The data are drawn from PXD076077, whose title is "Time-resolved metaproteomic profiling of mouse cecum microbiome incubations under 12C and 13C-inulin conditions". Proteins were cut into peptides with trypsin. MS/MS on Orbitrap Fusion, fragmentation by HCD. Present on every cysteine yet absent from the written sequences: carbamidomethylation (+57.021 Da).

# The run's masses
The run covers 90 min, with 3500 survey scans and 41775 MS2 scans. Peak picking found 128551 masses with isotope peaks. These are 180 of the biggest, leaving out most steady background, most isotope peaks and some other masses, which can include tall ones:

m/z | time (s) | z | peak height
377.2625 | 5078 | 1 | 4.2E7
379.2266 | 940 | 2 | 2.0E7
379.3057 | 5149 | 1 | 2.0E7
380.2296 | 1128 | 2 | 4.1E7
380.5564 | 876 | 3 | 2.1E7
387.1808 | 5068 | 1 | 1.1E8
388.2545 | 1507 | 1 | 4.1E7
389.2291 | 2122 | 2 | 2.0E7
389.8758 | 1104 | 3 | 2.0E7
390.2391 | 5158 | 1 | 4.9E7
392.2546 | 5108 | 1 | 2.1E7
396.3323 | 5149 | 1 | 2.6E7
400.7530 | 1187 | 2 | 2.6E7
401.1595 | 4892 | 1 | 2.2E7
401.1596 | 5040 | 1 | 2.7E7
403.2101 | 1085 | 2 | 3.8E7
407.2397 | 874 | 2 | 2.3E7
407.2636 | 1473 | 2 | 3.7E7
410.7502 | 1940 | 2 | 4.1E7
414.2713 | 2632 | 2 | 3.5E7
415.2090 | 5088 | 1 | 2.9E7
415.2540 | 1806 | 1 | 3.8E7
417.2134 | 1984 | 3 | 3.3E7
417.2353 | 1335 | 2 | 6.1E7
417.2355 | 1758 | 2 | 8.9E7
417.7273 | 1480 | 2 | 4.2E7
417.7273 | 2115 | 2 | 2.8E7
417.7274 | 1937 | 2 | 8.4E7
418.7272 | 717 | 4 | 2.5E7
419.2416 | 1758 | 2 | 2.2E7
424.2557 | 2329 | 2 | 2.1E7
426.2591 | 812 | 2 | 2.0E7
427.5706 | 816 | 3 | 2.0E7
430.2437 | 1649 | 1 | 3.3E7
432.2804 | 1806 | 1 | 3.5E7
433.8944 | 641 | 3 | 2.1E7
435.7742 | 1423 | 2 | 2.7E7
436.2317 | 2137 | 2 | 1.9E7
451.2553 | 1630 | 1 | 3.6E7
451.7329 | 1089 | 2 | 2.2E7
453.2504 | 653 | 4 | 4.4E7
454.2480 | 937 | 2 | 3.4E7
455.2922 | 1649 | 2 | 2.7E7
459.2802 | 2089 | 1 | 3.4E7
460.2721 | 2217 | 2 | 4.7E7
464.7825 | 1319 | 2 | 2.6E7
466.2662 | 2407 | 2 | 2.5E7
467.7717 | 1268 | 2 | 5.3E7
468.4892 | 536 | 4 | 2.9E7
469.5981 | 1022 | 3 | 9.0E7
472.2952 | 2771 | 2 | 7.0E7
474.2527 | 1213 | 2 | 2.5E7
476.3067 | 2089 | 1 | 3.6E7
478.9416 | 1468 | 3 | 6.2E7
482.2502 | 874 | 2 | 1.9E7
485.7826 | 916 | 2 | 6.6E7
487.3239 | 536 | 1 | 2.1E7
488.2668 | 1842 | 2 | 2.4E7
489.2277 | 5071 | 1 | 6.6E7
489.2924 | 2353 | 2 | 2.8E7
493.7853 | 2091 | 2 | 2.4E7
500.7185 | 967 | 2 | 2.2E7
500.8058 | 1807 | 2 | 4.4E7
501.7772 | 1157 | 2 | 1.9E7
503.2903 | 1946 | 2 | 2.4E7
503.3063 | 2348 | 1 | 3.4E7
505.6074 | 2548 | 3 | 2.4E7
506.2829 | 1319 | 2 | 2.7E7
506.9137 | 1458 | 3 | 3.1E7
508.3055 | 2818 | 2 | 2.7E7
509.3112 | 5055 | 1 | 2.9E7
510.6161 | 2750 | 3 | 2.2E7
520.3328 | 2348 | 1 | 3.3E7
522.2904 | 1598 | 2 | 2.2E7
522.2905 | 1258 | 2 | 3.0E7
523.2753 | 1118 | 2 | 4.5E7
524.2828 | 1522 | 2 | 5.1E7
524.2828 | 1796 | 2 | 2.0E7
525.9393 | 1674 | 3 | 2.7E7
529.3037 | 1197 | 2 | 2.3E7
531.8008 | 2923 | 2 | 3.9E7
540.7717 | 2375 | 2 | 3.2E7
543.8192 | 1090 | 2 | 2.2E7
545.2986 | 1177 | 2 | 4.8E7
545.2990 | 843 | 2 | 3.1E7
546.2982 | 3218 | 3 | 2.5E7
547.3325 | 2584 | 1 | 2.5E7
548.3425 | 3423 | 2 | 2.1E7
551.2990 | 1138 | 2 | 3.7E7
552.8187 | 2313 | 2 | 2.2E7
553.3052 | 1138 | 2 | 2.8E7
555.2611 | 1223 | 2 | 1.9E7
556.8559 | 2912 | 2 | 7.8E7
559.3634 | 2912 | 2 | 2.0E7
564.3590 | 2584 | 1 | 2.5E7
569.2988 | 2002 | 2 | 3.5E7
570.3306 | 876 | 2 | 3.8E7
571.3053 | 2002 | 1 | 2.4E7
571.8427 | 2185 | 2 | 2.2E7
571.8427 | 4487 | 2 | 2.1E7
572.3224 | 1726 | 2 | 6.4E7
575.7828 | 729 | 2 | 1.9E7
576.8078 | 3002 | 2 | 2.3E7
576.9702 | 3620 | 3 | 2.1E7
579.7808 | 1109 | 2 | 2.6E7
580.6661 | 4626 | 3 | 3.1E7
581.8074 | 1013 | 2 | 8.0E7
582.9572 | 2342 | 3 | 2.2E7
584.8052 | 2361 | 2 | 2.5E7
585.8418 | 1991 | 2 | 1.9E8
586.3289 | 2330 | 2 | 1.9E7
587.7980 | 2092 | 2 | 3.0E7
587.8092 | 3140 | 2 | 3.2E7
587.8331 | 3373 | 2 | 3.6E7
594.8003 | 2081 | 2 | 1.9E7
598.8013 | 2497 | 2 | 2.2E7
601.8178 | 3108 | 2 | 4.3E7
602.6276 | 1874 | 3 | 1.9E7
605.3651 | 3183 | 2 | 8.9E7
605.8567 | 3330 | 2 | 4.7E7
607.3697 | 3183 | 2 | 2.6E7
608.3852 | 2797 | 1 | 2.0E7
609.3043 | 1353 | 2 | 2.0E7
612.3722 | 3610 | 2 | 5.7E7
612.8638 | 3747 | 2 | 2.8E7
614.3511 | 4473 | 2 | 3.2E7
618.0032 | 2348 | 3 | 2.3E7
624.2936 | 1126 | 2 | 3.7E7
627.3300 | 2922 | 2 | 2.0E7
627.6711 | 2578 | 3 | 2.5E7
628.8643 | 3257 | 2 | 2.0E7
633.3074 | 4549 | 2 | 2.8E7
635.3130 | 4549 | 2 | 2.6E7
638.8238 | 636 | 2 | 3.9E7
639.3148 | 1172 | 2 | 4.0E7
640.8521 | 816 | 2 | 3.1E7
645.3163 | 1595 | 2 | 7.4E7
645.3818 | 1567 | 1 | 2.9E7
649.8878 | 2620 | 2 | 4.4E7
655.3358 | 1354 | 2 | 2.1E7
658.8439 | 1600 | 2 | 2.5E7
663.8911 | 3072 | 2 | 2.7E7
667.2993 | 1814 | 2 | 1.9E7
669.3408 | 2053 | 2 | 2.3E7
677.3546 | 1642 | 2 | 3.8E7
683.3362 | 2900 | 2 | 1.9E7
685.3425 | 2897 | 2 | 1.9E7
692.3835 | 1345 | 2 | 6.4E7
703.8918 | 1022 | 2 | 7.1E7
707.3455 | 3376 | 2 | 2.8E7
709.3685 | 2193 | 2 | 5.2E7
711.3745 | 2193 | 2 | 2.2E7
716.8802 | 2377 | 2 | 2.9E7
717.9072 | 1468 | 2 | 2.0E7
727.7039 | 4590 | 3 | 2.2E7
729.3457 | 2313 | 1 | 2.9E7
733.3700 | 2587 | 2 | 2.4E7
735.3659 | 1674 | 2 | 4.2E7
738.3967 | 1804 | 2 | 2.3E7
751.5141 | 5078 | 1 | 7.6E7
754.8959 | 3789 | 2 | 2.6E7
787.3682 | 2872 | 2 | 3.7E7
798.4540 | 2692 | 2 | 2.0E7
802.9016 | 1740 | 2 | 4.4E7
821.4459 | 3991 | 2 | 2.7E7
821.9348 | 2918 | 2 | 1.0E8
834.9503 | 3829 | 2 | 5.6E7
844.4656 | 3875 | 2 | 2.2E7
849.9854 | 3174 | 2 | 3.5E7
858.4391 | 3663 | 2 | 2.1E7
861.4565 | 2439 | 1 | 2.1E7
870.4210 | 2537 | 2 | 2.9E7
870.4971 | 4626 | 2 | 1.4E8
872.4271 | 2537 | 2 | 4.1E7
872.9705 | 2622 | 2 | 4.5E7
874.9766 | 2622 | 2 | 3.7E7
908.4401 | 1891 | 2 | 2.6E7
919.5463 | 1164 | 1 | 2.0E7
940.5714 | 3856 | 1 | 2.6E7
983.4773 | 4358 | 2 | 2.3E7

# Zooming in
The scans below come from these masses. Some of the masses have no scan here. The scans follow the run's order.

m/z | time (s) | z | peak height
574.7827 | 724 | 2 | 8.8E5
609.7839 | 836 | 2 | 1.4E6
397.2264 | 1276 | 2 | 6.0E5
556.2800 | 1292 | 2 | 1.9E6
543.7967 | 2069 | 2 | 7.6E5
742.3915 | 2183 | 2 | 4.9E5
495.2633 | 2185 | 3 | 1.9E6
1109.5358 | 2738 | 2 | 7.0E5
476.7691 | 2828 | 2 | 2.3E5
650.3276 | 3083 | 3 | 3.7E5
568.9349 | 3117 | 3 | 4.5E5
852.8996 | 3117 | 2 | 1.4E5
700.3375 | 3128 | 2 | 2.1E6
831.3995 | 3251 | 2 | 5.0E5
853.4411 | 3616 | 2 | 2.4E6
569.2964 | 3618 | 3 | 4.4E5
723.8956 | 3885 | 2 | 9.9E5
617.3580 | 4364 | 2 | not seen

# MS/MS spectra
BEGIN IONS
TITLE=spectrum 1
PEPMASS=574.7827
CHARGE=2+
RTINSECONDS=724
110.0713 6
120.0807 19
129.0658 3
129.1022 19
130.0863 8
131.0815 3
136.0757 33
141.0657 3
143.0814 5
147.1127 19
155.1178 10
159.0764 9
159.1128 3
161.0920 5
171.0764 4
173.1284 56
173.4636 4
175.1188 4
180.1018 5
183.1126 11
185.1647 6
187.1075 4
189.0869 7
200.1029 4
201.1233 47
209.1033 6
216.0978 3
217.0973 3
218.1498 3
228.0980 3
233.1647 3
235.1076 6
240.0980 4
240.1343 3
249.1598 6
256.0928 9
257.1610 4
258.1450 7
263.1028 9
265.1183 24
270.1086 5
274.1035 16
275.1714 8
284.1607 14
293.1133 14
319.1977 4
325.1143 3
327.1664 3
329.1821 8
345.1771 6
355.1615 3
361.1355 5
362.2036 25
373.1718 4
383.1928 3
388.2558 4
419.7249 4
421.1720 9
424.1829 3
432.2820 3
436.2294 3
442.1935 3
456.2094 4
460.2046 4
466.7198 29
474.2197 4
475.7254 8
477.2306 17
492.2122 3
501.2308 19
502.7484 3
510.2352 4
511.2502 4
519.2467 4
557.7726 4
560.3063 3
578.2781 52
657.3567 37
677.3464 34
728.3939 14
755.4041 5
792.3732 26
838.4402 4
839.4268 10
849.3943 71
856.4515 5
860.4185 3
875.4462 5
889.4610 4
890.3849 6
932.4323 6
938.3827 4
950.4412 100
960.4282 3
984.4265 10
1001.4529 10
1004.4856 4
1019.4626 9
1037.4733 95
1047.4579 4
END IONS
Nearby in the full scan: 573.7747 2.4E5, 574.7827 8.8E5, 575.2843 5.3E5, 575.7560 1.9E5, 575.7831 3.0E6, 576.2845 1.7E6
Ranking:
#1 FDEGEHITAK via the M+2 peak [50%]
#2 KESSSPEQQK via the M+1 peak [25%]
#3 other [25%]
The evidence is split between these peptides.
Ion assignments, assuming the first:
201.1233: y2-17
129.1022: y1-18
120.0807: F immonium
147.1127: y1
263.1028: b2
130.0863: y1-17
235.1076: a2
110.0713: H immonium
755.4041: y7
319.1977: y3
218.1498: y2
432.2820: y4

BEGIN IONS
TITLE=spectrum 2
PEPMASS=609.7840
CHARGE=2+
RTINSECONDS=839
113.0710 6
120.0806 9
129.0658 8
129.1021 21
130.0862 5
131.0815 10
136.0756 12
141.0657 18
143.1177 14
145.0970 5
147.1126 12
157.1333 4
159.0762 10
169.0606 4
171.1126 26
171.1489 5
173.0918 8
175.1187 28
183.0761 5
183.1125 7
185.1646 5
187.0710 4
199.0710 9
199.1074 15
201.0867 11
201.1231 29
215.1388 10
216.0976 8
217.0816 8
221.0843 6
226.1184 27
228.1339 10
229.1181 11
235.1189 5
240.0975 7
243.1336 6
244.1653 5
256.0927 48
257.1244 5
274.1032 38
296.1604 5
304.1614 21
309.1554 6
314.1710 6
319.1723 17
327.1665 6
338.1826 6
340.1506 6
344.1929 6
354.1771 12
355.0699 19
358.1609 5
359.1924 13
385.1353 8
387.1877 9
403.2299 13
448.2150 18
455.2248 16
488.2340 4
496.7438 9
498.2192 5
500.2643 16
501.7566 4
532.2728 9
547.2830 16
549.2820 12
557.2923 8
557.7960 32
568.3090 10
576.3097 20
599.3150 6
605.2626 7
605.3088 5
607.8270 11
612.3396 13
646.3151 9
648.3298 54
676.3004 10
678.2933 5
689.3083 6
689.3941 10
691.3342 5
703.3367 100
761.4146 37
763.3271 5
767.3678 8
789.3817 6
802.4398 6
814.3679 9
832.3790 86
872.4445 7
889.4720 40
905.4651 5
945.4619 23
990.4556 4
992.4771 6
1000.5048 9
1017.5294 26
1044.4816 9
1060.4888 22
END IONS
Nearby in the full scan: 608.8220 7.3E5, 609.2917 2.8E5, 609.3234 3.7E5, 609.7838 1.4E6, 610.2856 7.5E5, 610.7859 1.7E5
Ranking:
#1 GTDLEGNEVER [99%]
Ion assignments:
703.3367: y6
832.3790: y7
256.0927: b3-18
274.1032: b3
175.1187: y1
945.4619: y8
1060.4888: y9
304.1614: y2
141.0657: b2-18
359.1924: a4
403.2299: y3
159.0762: b2
131.0815: a2
646.3151: y5
532.2728: y4
387.1877: b4
814.3679: y7-18
340.1506: int(DLE-18)
498.2192: b5-18
358.1609: int(DLE)

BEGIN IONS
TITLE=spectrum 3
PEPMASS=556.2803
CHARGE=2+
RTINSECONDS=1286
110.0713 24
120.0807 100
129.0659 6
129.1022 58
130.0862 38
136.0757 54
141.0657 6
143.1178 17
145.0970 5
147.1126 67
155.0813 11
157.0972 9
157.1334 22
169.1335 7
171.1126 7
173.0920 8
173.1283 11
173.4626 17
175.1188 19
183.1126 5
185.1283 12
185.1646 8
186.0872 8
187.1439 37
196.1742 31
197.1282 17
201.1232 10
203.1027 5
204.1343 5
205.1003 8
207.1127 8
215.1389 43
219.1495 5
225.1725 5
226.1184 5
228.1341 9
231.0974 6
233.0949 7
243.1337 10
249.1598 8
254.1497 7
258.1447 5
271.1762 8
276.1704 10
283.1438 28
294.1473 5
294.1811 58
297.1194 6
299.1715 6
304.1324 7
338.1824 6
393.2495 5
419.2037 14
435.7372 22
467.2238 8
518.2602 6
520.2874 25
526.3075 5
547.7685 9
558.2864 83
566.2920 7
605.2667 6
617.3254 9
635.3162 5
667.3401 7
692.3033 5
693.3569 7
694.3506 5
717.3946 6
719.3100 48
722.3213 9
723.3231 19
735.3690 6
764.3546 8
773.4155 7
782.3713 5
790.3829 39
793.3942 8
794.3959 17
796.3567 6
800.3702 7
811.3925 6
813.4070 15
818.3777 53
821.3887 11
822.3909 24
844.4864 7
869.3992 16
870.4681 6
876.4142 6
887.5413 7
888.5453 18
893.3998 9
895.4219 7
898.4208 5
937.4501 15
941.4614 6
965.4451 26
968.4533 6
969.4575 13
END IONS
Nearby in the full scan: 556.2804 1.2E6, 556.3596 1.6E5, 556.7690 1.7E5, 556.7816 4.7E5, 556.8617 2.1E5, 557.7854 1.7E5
Ranking:
#1 RFDEGNVFK [99%]
Ion assignments:
120.0807: F immonium
147.1126: y1
129.1022: y1-18
294.1811: y2
818.3777: b7
719.3100: b6
790.3829: a7
130.0862: y1-17
965.4451: b8
937.4501: a8
419.2037: b3
276.1704: y2-18
547.7685: precursor-17^2+
254.1497: y4^2+
693.3569: y6
800.3702: b7-18
605.2667: b5
393.2495: y3

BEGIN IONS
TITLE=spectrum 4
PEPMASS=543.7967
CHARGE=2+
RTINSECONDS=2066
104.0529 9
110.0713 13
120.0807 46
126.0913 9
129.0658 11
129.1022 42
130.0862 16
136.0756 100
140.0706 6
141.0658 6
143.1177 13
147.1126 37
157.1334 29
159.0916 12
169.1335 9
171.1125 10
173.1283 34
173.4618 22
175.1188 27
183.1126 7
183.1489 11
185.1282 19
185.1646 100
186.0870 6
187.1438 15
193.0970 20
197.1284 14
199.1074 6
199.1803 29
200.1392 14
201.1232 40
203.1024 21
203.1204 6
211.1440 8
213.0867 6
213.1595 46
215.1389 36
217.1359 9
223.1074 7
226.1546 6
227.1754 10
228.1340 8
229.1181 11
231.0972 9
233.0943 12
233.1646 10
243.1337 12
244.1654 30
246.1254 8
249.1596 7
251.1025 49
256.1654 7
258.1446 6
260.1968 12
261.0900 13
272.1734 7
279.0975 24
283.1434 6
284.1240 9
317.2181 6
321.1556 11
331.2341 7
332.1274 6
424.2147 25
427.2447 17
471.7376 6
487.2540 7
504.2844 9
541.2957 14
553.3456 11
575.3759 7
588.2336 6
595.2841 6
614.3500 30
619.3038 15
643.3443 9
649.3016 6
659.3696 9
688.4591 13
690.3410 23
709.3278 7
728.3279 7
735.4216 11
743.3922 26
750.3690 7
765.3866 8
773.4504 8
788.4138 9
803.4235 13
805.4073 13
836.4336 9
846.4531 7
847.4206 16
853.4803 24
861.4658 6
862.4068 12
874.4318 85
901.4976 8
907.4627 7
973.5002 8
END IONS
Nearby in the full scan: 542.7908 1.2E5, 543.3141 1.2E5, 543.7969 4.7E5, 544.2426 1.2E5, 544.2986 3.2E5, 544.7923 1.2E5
Ranking:
#1 LVMEAPDAIK [98%]
Ion assignments:
185.1646: a2
874.4318: y8
213.1595: b2
129.1022: y1-18
147.1126: y1
614.3500: y6
743.3922: y7
130.0862: y1-17
260.1968: y2
104.0529: M immonium
284.1240: int(APD)
973.5002: y9
487.2540: y9^2+
331.2341: y3
332.1274: int(MEA)

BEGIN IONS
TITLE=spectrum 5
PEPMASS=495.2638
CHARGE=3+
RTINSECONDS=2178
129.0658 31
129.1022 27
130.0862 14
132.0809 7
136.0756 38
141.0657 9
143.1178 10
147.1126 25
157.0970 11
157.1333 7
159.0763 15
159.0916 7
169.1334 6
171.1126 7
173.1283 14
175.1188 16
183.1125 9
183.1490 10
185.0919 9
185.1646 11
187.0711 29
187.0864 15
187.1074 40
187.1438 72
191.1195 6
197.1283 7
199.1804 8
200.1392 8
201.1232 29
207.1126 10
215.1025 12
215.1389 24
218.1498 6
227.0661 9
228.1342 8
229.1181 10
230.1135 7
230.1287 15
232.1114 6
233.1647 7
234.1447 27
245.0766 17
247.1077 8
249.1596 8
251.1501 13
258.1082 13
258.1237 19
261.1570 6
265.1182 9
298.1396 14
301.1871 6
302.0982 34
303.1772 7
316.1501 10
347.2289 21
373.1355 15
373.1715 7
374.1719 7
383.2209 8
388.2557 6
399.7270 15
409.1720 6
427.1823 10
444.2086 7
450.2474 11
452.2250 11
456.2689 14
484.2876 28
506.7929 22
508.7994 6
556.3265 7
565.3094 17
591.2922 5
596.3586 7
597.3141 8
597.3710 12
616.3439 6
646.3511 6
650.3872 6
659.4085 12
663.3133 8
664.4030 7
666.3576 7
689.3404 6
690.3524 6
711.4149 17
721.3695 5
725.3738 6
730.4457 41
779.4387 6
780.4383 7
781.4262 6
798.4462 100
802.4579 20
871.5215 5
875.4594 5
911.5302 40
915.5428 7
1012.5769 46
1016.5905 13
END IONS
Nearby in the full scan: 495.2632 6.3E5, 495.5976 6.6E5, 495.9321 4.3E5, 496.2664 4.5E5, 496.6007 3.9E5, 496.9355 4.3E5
Ranking:
#1 AGEDVTLSNLHLSK [99%]
Ion assignments:
798.4462: y7
1012.5769: y9
911.5302: y8
302.0982: int(GED)
129.0658: b2
484.2876: y4
234.1447: y2
129.1022: y1-18
147.1126: y1
506.7929: y9^2+
347.2289: y3
711.4149: y6
373.1355: b4
399.7270: y7^2+
456.2689: y8^2+
298.1396: int(DVT-18)
130.0862: y1-17
258.1082: b3
597.3710: y5
452.2250: int(SNLH)
316.1501: int(DVT)
780.4383: y7-18
556.3265: y10^2+
230.1135: a3
781.4262: y7-17

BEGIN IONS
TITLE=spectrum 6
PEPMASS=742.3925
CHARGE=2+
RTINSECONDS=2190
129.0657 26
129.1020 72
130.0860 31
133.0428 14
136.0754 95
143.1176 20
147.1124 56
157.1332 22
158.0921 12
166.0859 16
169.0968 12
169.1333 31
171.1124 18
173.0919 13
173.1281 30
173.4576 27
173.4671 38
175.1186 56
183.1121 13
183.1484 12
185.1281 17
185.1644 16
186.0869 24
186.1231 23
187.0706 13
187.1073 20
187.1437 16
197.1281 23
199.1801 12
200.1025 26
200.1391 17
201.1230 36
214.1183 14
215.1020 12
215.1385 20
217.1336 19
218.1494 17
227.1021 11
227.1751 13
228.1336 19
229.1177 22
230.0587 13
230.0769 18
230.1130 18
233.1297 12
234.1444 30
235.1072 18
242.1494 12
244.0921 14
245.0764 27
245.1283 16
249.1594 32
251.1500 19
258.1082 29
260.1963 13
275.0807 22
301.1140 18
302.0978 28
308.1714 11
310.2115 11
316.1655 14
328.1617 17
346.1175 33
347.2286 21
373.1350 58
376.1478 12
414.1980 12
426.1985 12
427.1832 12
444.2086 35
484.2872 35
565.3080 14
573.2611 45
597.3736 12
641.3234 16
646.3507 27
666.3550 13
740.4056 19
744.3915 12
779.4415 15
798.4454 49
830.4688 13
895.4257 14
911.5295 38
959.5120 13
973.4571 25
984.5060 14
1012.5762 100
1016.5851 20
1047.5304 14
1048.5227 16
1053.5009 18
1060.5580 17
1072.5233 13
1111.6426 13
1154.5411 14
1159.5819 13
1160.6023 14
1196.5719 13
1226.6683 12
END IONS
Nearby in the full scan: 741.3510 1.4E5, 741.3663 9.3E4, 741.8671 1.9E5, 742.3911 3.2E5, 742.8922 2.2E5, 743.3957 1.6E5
The same neutral mass as scan 5, in a different charge state and at about the same time. Recurring here: scan 5's y1, y2, y3, y4, y5, y7, y8 and y9.
Ranking:
#1 AGEDVTLSNLHLSK [99%]
Ion assignments:
1012.5762: y9
129.1020: y1-18
373.1350: b4
147.1124: y1
798.4454: y7
911.5295: y8
484.2872: y4
130.0860: y1-17
234.1444: y2
258.1082: b3
302.0978: int(GED)
129.0657: b2
347.2286: y3
230.1130: a3
1111.6426: y10
597.3736: y5
1226.6683: y11

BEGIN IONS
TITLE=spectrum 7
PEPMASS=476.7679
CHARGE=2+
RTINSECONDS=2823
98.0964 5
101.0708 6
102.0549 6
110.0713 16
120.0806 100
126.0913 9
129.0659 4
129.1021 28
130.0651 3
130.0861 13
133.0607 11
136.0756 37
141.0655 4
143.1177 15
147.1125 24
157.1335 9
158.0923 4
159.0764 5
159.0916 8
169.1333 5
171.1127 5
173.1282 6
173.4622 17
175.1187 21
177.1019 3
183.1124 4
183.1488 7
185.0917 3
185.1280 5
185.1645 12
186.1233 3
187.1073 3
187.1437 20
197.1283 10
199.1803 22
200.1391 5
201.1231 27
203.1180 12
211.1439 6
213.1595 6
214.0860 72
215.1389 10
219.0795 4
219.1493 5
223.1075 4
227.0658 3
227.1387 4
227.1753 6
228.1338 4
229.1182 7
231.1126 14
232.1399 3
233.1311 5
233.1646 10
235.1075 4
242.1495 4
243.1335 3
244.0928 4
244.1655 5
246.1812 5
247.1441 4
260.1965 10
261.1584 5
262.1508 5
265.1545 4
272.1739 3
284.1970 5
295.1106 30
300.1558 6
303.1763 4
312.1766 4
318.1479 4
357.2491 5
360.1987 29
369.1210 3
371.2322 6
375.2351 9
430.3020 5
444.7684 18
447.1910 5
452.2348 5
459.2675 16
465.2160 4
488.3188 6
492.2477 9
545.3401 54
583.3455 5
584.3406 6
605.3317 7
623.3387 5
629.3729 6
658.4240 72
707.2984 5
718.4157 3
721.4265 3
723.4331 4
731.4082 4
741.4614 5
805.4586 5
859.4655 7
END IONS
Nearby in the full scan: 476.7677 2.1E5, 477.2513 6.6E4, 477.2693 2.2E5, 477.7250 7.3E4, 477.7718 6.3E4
Ranking:
#1 FM[Oxidation]IGLISR [99%]
Ion assignments:
120.0806: F immonium
658.4240: y6
545.3401: y5
295.1106: b2
175.1187: y1
444.7684: precursor-64^2+
231.1126: b2-64
375.2351: y3
488.3188: y4
262.1508: y2
741.4614: y7-64
805.4586: y7
284.1970: int(IGL)
318.1479: int(M[Oxidation]IG)
158.0923: y1-17
465.2160: b4

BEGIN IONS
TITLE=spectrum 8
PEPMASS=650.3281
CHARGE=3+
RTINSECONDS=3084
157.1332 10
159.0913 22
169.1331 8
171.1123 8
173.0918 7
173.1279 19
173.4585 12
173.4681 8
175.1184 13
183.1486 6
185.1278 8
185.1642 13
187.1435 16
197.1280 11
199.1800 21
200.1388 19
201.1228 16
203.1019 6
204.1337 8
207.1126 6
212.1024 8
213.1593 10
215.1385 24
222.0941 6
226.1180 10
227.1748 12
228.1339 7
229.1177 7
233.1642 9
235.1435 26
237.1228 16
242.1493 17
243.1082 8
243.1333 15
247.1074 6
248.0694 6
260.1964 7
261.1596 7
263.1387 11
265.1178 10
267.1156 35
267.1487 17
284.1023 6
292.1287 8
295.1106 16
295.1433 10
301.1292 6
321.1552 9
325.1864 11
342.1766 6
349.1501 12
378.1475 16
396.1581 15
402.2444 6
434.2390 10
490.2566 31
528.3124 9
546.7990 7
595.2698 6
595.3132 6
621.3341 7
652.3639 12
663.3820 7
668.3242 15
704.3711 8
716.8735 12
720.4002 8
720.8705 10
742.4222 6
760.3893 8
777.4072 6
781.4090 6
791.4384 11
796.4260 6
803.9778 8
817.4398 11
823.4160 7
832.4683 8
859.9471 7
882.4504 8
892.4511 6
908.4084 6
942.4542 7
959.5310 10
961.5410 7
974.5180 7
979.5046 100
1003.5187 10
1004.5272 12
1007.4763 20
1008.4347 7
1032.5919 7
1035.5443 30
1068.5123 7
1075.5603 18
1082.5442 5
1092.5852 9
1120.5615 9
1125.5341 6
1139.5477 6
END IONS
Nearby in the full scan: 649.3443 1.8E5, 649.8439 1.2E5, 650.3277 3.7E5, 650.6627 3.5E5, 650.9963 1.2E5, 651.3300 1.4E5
Ranking:
#1 MYTLGSGFIPSANHAGGLR [90%]
Ion assignments:
979.5046: y10
267.1156: a2
490.2566: y10^2+
1075.5603: y11-17
378.1475: b3-18
295.1106: b2
396.1581: b3
175.1184: y1
349.1501: int(GSGF)
720.8705: y15^2+
1092.5852: y11
882.4504: y9
292.1287: int(SGF)
228.1339: int(GGL)
546.7990: y11^2+
402.2444: y4
777.4072: y16^2+

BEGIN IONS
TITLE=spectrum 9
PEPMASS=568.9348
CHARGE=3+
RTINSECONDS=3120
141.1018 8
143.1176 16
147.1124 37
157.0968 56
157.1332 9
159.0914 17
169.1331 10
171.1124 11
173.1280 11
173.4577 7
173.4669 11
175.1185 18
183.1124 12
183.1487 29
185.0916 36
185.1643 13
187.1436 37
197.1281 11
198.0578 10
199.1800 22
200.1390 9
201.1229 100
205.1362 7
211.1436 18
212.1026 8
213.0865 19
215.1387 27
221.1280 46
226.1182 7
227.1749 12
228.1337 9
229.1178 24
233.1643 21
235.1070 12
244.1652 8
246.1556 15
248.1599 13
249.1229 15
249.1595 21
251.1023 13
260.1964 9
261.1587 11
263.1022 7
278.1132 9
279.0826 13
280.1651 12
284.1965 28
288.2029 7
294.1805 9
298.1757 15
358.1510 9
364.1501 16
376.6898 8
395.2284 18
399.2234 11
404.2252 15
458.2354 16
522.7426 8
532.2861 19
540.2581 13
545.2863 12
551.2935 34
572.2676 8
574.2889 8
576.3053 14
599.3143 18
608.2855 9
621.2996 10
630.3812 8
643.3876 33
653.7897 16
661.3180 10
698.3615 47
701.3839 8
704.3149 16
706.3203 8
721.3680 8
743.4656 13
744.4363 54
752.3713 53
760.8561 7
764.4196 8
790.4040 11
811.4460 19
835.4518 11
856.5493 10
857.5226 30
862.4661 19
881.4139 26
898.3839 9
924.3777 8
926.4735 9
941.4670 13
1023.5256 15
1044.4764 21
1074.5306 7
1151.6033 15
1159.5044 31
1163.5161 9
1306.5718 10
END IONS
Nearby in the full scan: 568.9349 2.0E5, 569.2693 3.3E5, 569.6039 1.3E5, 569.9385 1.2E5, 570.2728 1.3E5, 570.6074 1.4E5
Ranking:
#1 SPLTFDYEGYHFTK [99%]
Ion assignments:
157.0968: a2
752.3713: y6
147.1124: y1
185.0916: b2
1159.5044: y9
881.4139: y7
1044.4764: y8
532.2861: y4
395.2284: y3
704.3149: y11^2+
653.7897: y10^2+
364.1501: int(TFD)
298.1757: b3
248.1599: y2
280.1651: b3-18
399.2234: b4
1306.5718: y10
661.3180: b6
358.1510: int(GYH)
522.7426: y8^2+
574.2889: int(PLTFD)
376.6898: y6^2+
760.8561: y12^2+

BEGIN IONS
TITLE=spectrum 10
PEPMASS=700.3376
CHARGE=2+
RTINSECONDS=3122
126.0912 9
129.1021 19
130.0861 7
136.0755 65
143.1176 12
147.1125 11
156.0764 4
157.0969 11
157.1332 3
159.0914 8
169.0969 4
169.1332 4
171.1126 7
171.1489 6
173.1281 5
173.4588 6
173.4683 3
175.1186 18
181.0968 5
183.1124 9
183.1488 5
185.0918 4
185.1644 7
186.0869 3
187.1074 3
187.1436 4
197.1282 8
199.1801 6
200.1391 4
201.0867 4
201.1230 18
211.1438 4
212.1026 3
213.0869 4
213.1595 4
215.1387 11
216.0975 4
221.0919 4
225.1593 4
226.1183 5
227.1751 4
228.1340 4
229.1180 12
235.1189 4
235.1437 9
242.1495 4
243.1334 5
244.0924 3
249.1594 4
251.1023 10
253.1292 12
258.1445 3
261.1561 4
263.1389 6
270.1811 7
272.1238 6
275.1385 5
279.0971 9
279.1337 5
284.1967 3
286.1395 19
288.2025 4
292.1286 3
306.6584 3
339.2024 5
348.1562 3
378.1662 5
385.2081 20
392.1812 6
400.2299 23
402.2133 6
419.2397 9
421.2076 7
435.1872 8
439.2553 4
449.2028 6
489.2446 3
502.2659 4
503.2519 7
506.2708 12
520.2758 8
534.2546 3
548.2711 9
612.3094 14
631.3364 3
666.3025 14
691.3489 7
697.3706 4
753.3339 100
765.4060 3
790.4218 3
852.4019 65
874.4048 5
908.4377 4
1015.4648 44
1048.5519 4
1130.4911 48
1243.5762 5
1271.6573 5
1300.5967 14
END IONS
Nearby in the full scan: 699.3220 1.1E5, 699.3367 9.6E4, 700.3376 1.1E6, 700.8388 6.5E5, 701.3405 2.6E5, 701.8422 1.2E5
Ranking:
#1 VGLDYVSCSPFR [99%]
Ion assignments:
753.3339: y6
852.4019: y7
136.0755: Y immonium
1130.4911: y9
1015.4648: y8
385.2081: b4
286.1395: int(GLD)
129.1021: a2
201.1230: int(LD-28)
175.1186: y1
666.3025: y5
1300.5967: y11
143.1176: int(GL-28)
229.1180: int(LD)
506.2708: y4
157.0969: b2
251.1023: int(DY-28)
419.2397: y3
279.0971: int(DY)
548.2711: b5
235.1437: int(YV-28)
520.2758: a5
171.1126: int(GL)
270.1811: b3
392.1812: int(LDY)
402.2133: y3-17
449.2028: int(GLDY)
263.1389: int(YV)
378.1662: int(DYV)
1243.5762: y10
185.0918: int(SP)
169.0969: int(VS-18)
187.1074: int(VS)
489.2446: y4-17

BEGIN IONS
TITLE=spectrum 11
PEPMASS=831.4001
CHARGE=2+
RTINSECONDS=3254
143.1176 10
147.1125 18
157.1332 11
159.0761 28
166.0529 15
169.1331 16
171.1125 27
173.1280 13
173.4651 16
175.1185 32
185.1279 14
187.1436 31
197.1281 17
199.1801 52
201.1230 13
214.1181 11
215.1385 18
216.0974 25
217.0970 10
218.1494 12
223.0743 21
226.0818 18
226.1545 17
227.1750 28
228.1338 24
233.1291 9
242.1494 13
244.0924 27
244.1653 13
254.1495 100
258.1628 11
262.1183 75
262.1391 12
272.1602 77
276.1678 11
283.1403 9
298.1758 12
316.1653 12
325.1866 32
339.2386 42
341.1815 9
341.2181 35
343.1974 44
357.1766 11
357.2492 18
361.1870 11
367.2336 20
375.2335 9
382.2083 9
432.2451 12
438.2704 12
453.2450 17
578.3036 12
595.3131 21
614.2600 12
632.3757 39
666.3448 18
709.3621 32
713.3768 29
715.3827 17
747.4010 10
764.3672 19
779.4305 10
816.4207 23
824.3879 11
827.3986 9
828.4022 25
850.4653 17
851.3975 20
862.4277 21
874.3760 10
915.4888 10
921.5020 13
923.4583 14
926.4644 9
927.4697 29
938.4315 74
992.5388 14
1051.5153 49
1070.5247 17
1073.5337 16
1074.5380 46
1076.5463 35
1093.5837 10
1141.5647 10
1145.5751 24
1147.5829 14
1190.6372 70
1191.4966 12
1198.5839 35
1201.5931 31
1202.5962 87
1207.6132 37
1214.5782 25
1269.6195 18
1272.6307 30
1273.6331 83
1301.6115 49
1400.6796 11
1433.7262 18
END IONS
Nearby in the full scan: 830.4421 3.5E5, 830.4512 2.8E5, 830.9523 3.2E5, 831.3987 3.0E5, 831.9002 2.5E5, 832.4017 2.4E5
Ranking:
#1 FNVSYLSSGEFQAGR [99%]
Ion assignments:
262.1183: b2
938.4315: y9
1051.5153: y10
1301.6115: y12
175.1185: y1
1214.5782: y11
851.3975: y8
764.3672: y7
578.3036: y5
1400.6796: y13
361.1870: b3

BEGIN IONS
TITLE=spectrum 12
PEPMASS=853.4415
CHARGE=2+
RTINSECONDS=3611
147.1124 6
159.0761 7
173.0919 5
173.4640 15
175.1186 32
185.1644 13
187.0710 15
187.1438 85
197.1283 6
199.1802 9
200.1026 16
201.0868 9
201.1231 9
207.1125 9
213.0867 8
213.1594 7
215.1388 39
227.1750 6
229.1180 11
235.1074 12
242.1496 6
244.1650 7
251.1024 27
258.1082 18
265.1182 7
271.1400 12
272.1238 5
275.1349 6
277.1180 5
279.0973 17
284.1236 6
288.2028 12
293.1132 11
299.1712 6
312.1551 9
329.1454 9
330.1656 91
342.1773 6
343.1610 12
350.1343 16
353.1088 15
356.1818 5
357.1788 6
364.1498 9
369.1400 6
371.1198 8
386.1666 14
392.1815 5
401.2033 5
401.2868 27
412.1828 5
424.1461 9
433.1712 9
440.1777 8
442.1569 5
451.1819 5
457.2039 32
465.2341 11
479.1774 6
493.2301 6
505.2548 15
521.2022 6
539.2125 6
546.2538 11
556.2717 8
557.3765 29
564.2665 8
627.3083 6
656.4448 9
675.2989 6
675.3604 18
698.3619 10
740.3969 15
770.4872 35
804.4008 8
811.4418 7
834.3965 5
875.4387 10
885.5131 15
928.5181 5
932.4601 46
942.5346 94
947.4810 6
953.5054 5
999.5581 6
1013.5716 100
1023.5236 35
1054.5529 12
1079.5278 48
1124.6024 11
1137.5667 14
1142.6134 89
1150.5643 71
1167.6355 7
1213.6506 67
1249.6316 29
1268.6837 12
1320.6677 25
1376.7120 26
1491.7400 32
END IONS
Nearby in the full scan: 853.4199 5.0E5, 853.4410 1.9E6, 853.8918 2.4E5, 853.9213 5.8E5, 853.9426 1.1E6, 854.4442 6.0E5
Ranking:
#1 TLDYAEAGDNVGVLLR [99%]
Ion assignments:
1013.5716: y10
942.5346: y9
330.1656: b3
1142.6134: y11
187.1438: a2
1213.6506: y12
215.1388: b2
770.4872: y7
175.1186: y1
1491.7400: y14
557.3765: y5
251.1024: int(DY-28)
401.2868: y3
1376.7120: y13
258.1082: int(EAG)
279.0973: int(DY)
350.1343: int(DYA)
885.5131: y8
386.1666: int(GDNV)
185.1644: int(VL-28)
288.2028: y2
235.1074: int(YA)
271.1400: int(NVG)
1124.6024: y11-18
229.1180: int(LD)
465.2341: a4
546.2538: b5-18
201.0868: int(AE)
207.1125: int(YA-28)
312.1551: b3-18
199.1802: int(LL-28)
329.1454: int(DNV)
656.4448: y6
201.1231: int(LD-28)
364.1498: int(YAE)
564.2665: b5
213.1594: int(VL)
479.1774: int(DYAE)
675.2989: b6-18
493.2301: b4
227.1750: int(LL)
197.1283: b2-18
173.0919: int(AE-28)
272.1238: int(AEA)
392.1815: int(LDY)

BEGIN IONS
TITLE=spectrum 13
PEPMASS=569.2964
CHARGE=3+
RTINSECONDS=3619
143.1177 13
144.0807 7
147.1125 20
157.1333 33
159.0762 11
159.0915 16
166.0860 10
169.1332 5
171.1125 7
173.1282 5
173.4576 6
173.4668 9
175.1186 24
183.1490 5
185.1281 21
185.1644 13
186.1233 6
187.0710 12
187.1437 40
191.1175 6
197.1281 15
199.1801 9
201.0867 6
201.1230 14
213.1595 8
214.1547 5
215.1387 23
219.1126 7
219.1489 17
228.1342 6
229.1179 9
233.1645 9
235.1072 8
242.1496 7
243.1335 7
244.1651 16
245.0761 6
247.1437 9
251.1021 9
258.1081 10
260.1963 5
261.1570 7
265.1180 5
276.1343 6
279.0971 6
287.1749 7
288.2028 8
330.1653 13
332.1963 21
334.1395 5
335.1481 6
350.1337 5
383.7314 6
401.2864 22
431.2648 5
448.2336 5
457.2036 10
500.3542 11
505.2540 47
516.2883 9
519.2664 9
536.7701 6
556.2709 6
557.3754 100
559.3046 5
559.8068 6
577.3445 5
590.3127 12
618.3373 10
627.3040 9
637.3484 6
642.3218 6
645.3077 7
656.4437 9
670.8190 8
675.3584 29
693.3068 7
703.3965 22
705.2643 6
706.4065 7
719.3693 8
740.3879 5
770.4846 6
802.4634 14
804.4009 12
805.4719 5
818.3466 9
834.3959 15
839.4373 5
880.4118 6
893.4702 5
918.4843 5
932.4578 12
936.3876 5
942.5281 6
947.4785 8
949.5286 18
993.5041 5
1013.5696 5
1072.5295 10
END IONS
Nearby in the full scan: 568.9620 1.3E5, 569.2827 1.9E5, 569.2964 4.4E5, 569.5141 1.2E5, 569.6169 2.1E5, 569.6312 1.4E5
Same neutral mass as scan 12, in a different charge state and at about the same time. Recurring here: scan 12's y1, y2, y3, y5, y6, y7, y9 and y10.
Ranking:
#1 TLDYAEAGDNVGVLLR [99%]
Ion assignments:
557.3754: y5
187.1437: a2
175.1186: y1
215.1387: b2
401.2864: y3
197.1281: b2-18
330.1653: b3
500.3542: y4
258.1081: int(EAG)
656.4437: y6
288.2028: y2
693.3068: b6
942.5281: y9
770.4846: y7
936.3876: b9
1013.5696: y10
350.1337: int(DYA)

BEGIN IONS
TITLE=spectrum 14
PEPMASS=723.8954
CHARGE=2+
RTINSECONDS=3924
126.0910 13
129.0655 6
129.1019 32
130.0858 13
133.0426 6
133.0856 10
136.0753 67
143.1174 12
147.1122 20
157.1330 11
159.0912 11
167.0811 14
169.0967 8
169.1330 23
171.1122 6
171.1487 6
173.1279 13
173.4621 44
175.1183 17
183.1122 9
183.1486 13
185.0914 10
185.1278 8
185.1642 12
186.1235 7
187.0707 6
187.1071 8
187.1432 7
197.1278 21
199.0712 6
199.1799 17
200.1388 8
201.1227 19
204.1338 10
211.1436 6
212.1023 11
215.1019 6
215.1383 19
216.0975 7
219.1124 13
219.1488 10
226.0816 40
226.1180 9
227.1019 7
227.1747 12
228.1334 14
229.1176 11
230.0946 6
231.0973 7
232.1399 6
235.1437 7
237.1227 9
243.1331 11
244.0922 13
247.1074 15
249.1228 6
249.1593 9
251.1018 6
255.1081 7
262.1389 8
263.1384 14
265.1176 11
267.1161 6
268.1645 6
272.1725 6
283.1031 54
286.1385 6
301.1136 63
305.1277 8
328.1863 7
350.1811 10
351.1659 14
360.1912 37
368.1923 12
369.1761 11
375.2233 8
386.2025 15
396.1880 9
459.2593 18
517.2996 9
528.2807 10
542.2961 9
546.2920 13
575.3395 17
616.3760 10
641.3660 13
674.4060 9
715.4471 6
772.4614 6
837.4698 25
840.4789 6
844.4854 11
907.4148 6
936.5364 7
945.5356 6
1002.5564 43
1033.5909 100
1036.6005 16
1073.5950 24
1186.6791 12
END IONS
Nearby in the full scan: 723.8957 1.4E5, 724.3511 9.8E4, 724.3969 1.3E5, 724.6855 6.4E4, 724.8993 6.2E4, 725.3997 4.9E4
Ranking:
#1 ENGLPVYVSILDK [65%]
#2 ENGIPVYVSILDK [35%]
Mass alone cannot separate the I and L versions.
Ion assignments, assuming the first:
1033.5909: y9
136.0753: Y immonium
301.1136: b3
283.1031: b3-18
226.0816: b2-18
360.1912: int(PVY)
129.1019: y1-18
837.4698: y7
147.1122: y1
459.2593: int(PVYV)
575.3395: y5
244.0922: b2
546.2920: int(PVYVS)
130.0858: y1-17
1186.6791: y11-17
396.1880: b4-18
517.2996: y9^2+
674.4060: y6
262.1389: y2
375.2233: y3
216.0975: a2
936.5364: y8
268.1645: int(GLP)

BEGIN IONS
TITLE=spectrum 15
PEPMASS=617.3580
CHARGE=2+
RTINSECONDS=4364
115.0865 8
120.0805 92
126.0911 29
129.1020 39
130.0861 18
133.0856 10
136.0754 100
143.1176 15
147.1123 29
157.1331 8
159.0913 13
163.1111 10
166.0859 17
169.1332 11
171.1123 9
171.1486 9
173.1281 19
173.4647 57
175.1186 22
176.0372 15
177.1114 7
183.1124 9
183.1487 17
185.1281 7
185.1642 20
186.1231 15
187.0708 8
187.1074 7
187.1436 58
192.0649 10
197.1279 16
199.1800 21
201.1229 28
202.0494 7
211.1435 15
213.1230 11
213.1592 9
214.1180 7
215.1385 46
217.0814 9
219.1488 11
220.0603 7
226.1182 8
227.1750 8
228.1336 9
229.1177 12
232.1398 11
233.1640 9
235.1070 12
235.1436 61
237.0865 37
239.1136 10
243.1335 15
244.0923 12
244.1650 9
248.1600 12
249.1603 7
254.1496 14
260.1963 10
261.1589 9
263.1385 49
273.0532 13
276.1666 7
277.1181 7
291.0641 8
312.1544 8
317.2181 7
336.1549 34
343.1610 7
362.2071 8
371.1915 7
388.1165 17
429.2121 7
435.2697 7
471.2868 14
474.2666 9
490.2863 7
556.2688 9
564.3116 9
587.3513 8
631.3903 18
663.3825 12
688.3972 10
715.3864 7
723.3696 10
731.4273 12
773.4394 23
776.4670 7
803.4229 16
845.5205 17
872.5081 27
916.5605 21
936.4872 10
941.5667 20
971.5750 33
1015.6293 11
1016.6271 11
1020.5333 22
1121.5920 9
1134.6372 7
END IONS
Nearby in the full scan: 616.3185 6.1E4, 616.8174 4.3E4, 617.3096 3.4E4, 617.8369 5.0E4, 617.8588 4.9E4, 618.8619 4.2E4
Ranking:
#1 VYVVDVLEGLK [99%]
Ion assignments:
136.0754: Y immonium
235.1436: a2
263.1385: b2
129.1020: y1-18
971.5750: y9
147.1123: y1
872.5081: y8
773.4394: y7
130.0861: y1-17
260.1963: y2
362.2071: b3
1134.6372: y10
317.2181: y3

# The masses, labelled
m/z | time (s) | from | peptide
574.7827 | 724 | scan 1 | FDEGEHITAK via the M+2 peak (uncertain)
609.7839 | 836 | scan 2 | GTDLEGNEVER
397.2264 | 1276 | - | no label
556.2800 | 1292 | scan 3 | RFDEGNVFK
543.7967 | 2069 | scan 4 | LVMEAPDAIK
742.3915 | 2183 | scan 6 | AGEDVTLSNLHLSK
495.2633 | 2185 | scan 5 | AGEDVTLSNLHLSK
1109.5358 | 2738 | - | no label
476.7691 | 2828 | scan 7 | FM[Oxidation]IGLISR
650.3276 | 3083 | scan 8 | MYTLGSGFIPSANHAGGLR
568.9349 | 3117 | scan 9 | SPLTFDYEGYHFTK
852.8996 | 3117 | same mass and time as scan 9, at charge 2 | SPLTFDYEGYHFTK
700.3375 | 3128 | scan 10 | VGLDYVSCSPFR
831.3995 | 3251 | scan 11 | FNVSYLSSGEFQAGR
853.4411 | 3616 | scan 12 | TLDYAEAGDNVGVLLR
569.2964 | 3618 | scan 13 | TLDYAEAGDNVGVLLR
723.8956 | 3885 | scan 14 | ENGLPVYVSILDK (I or L uncertain)
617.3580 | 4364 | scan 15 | VYVVDVLEGLK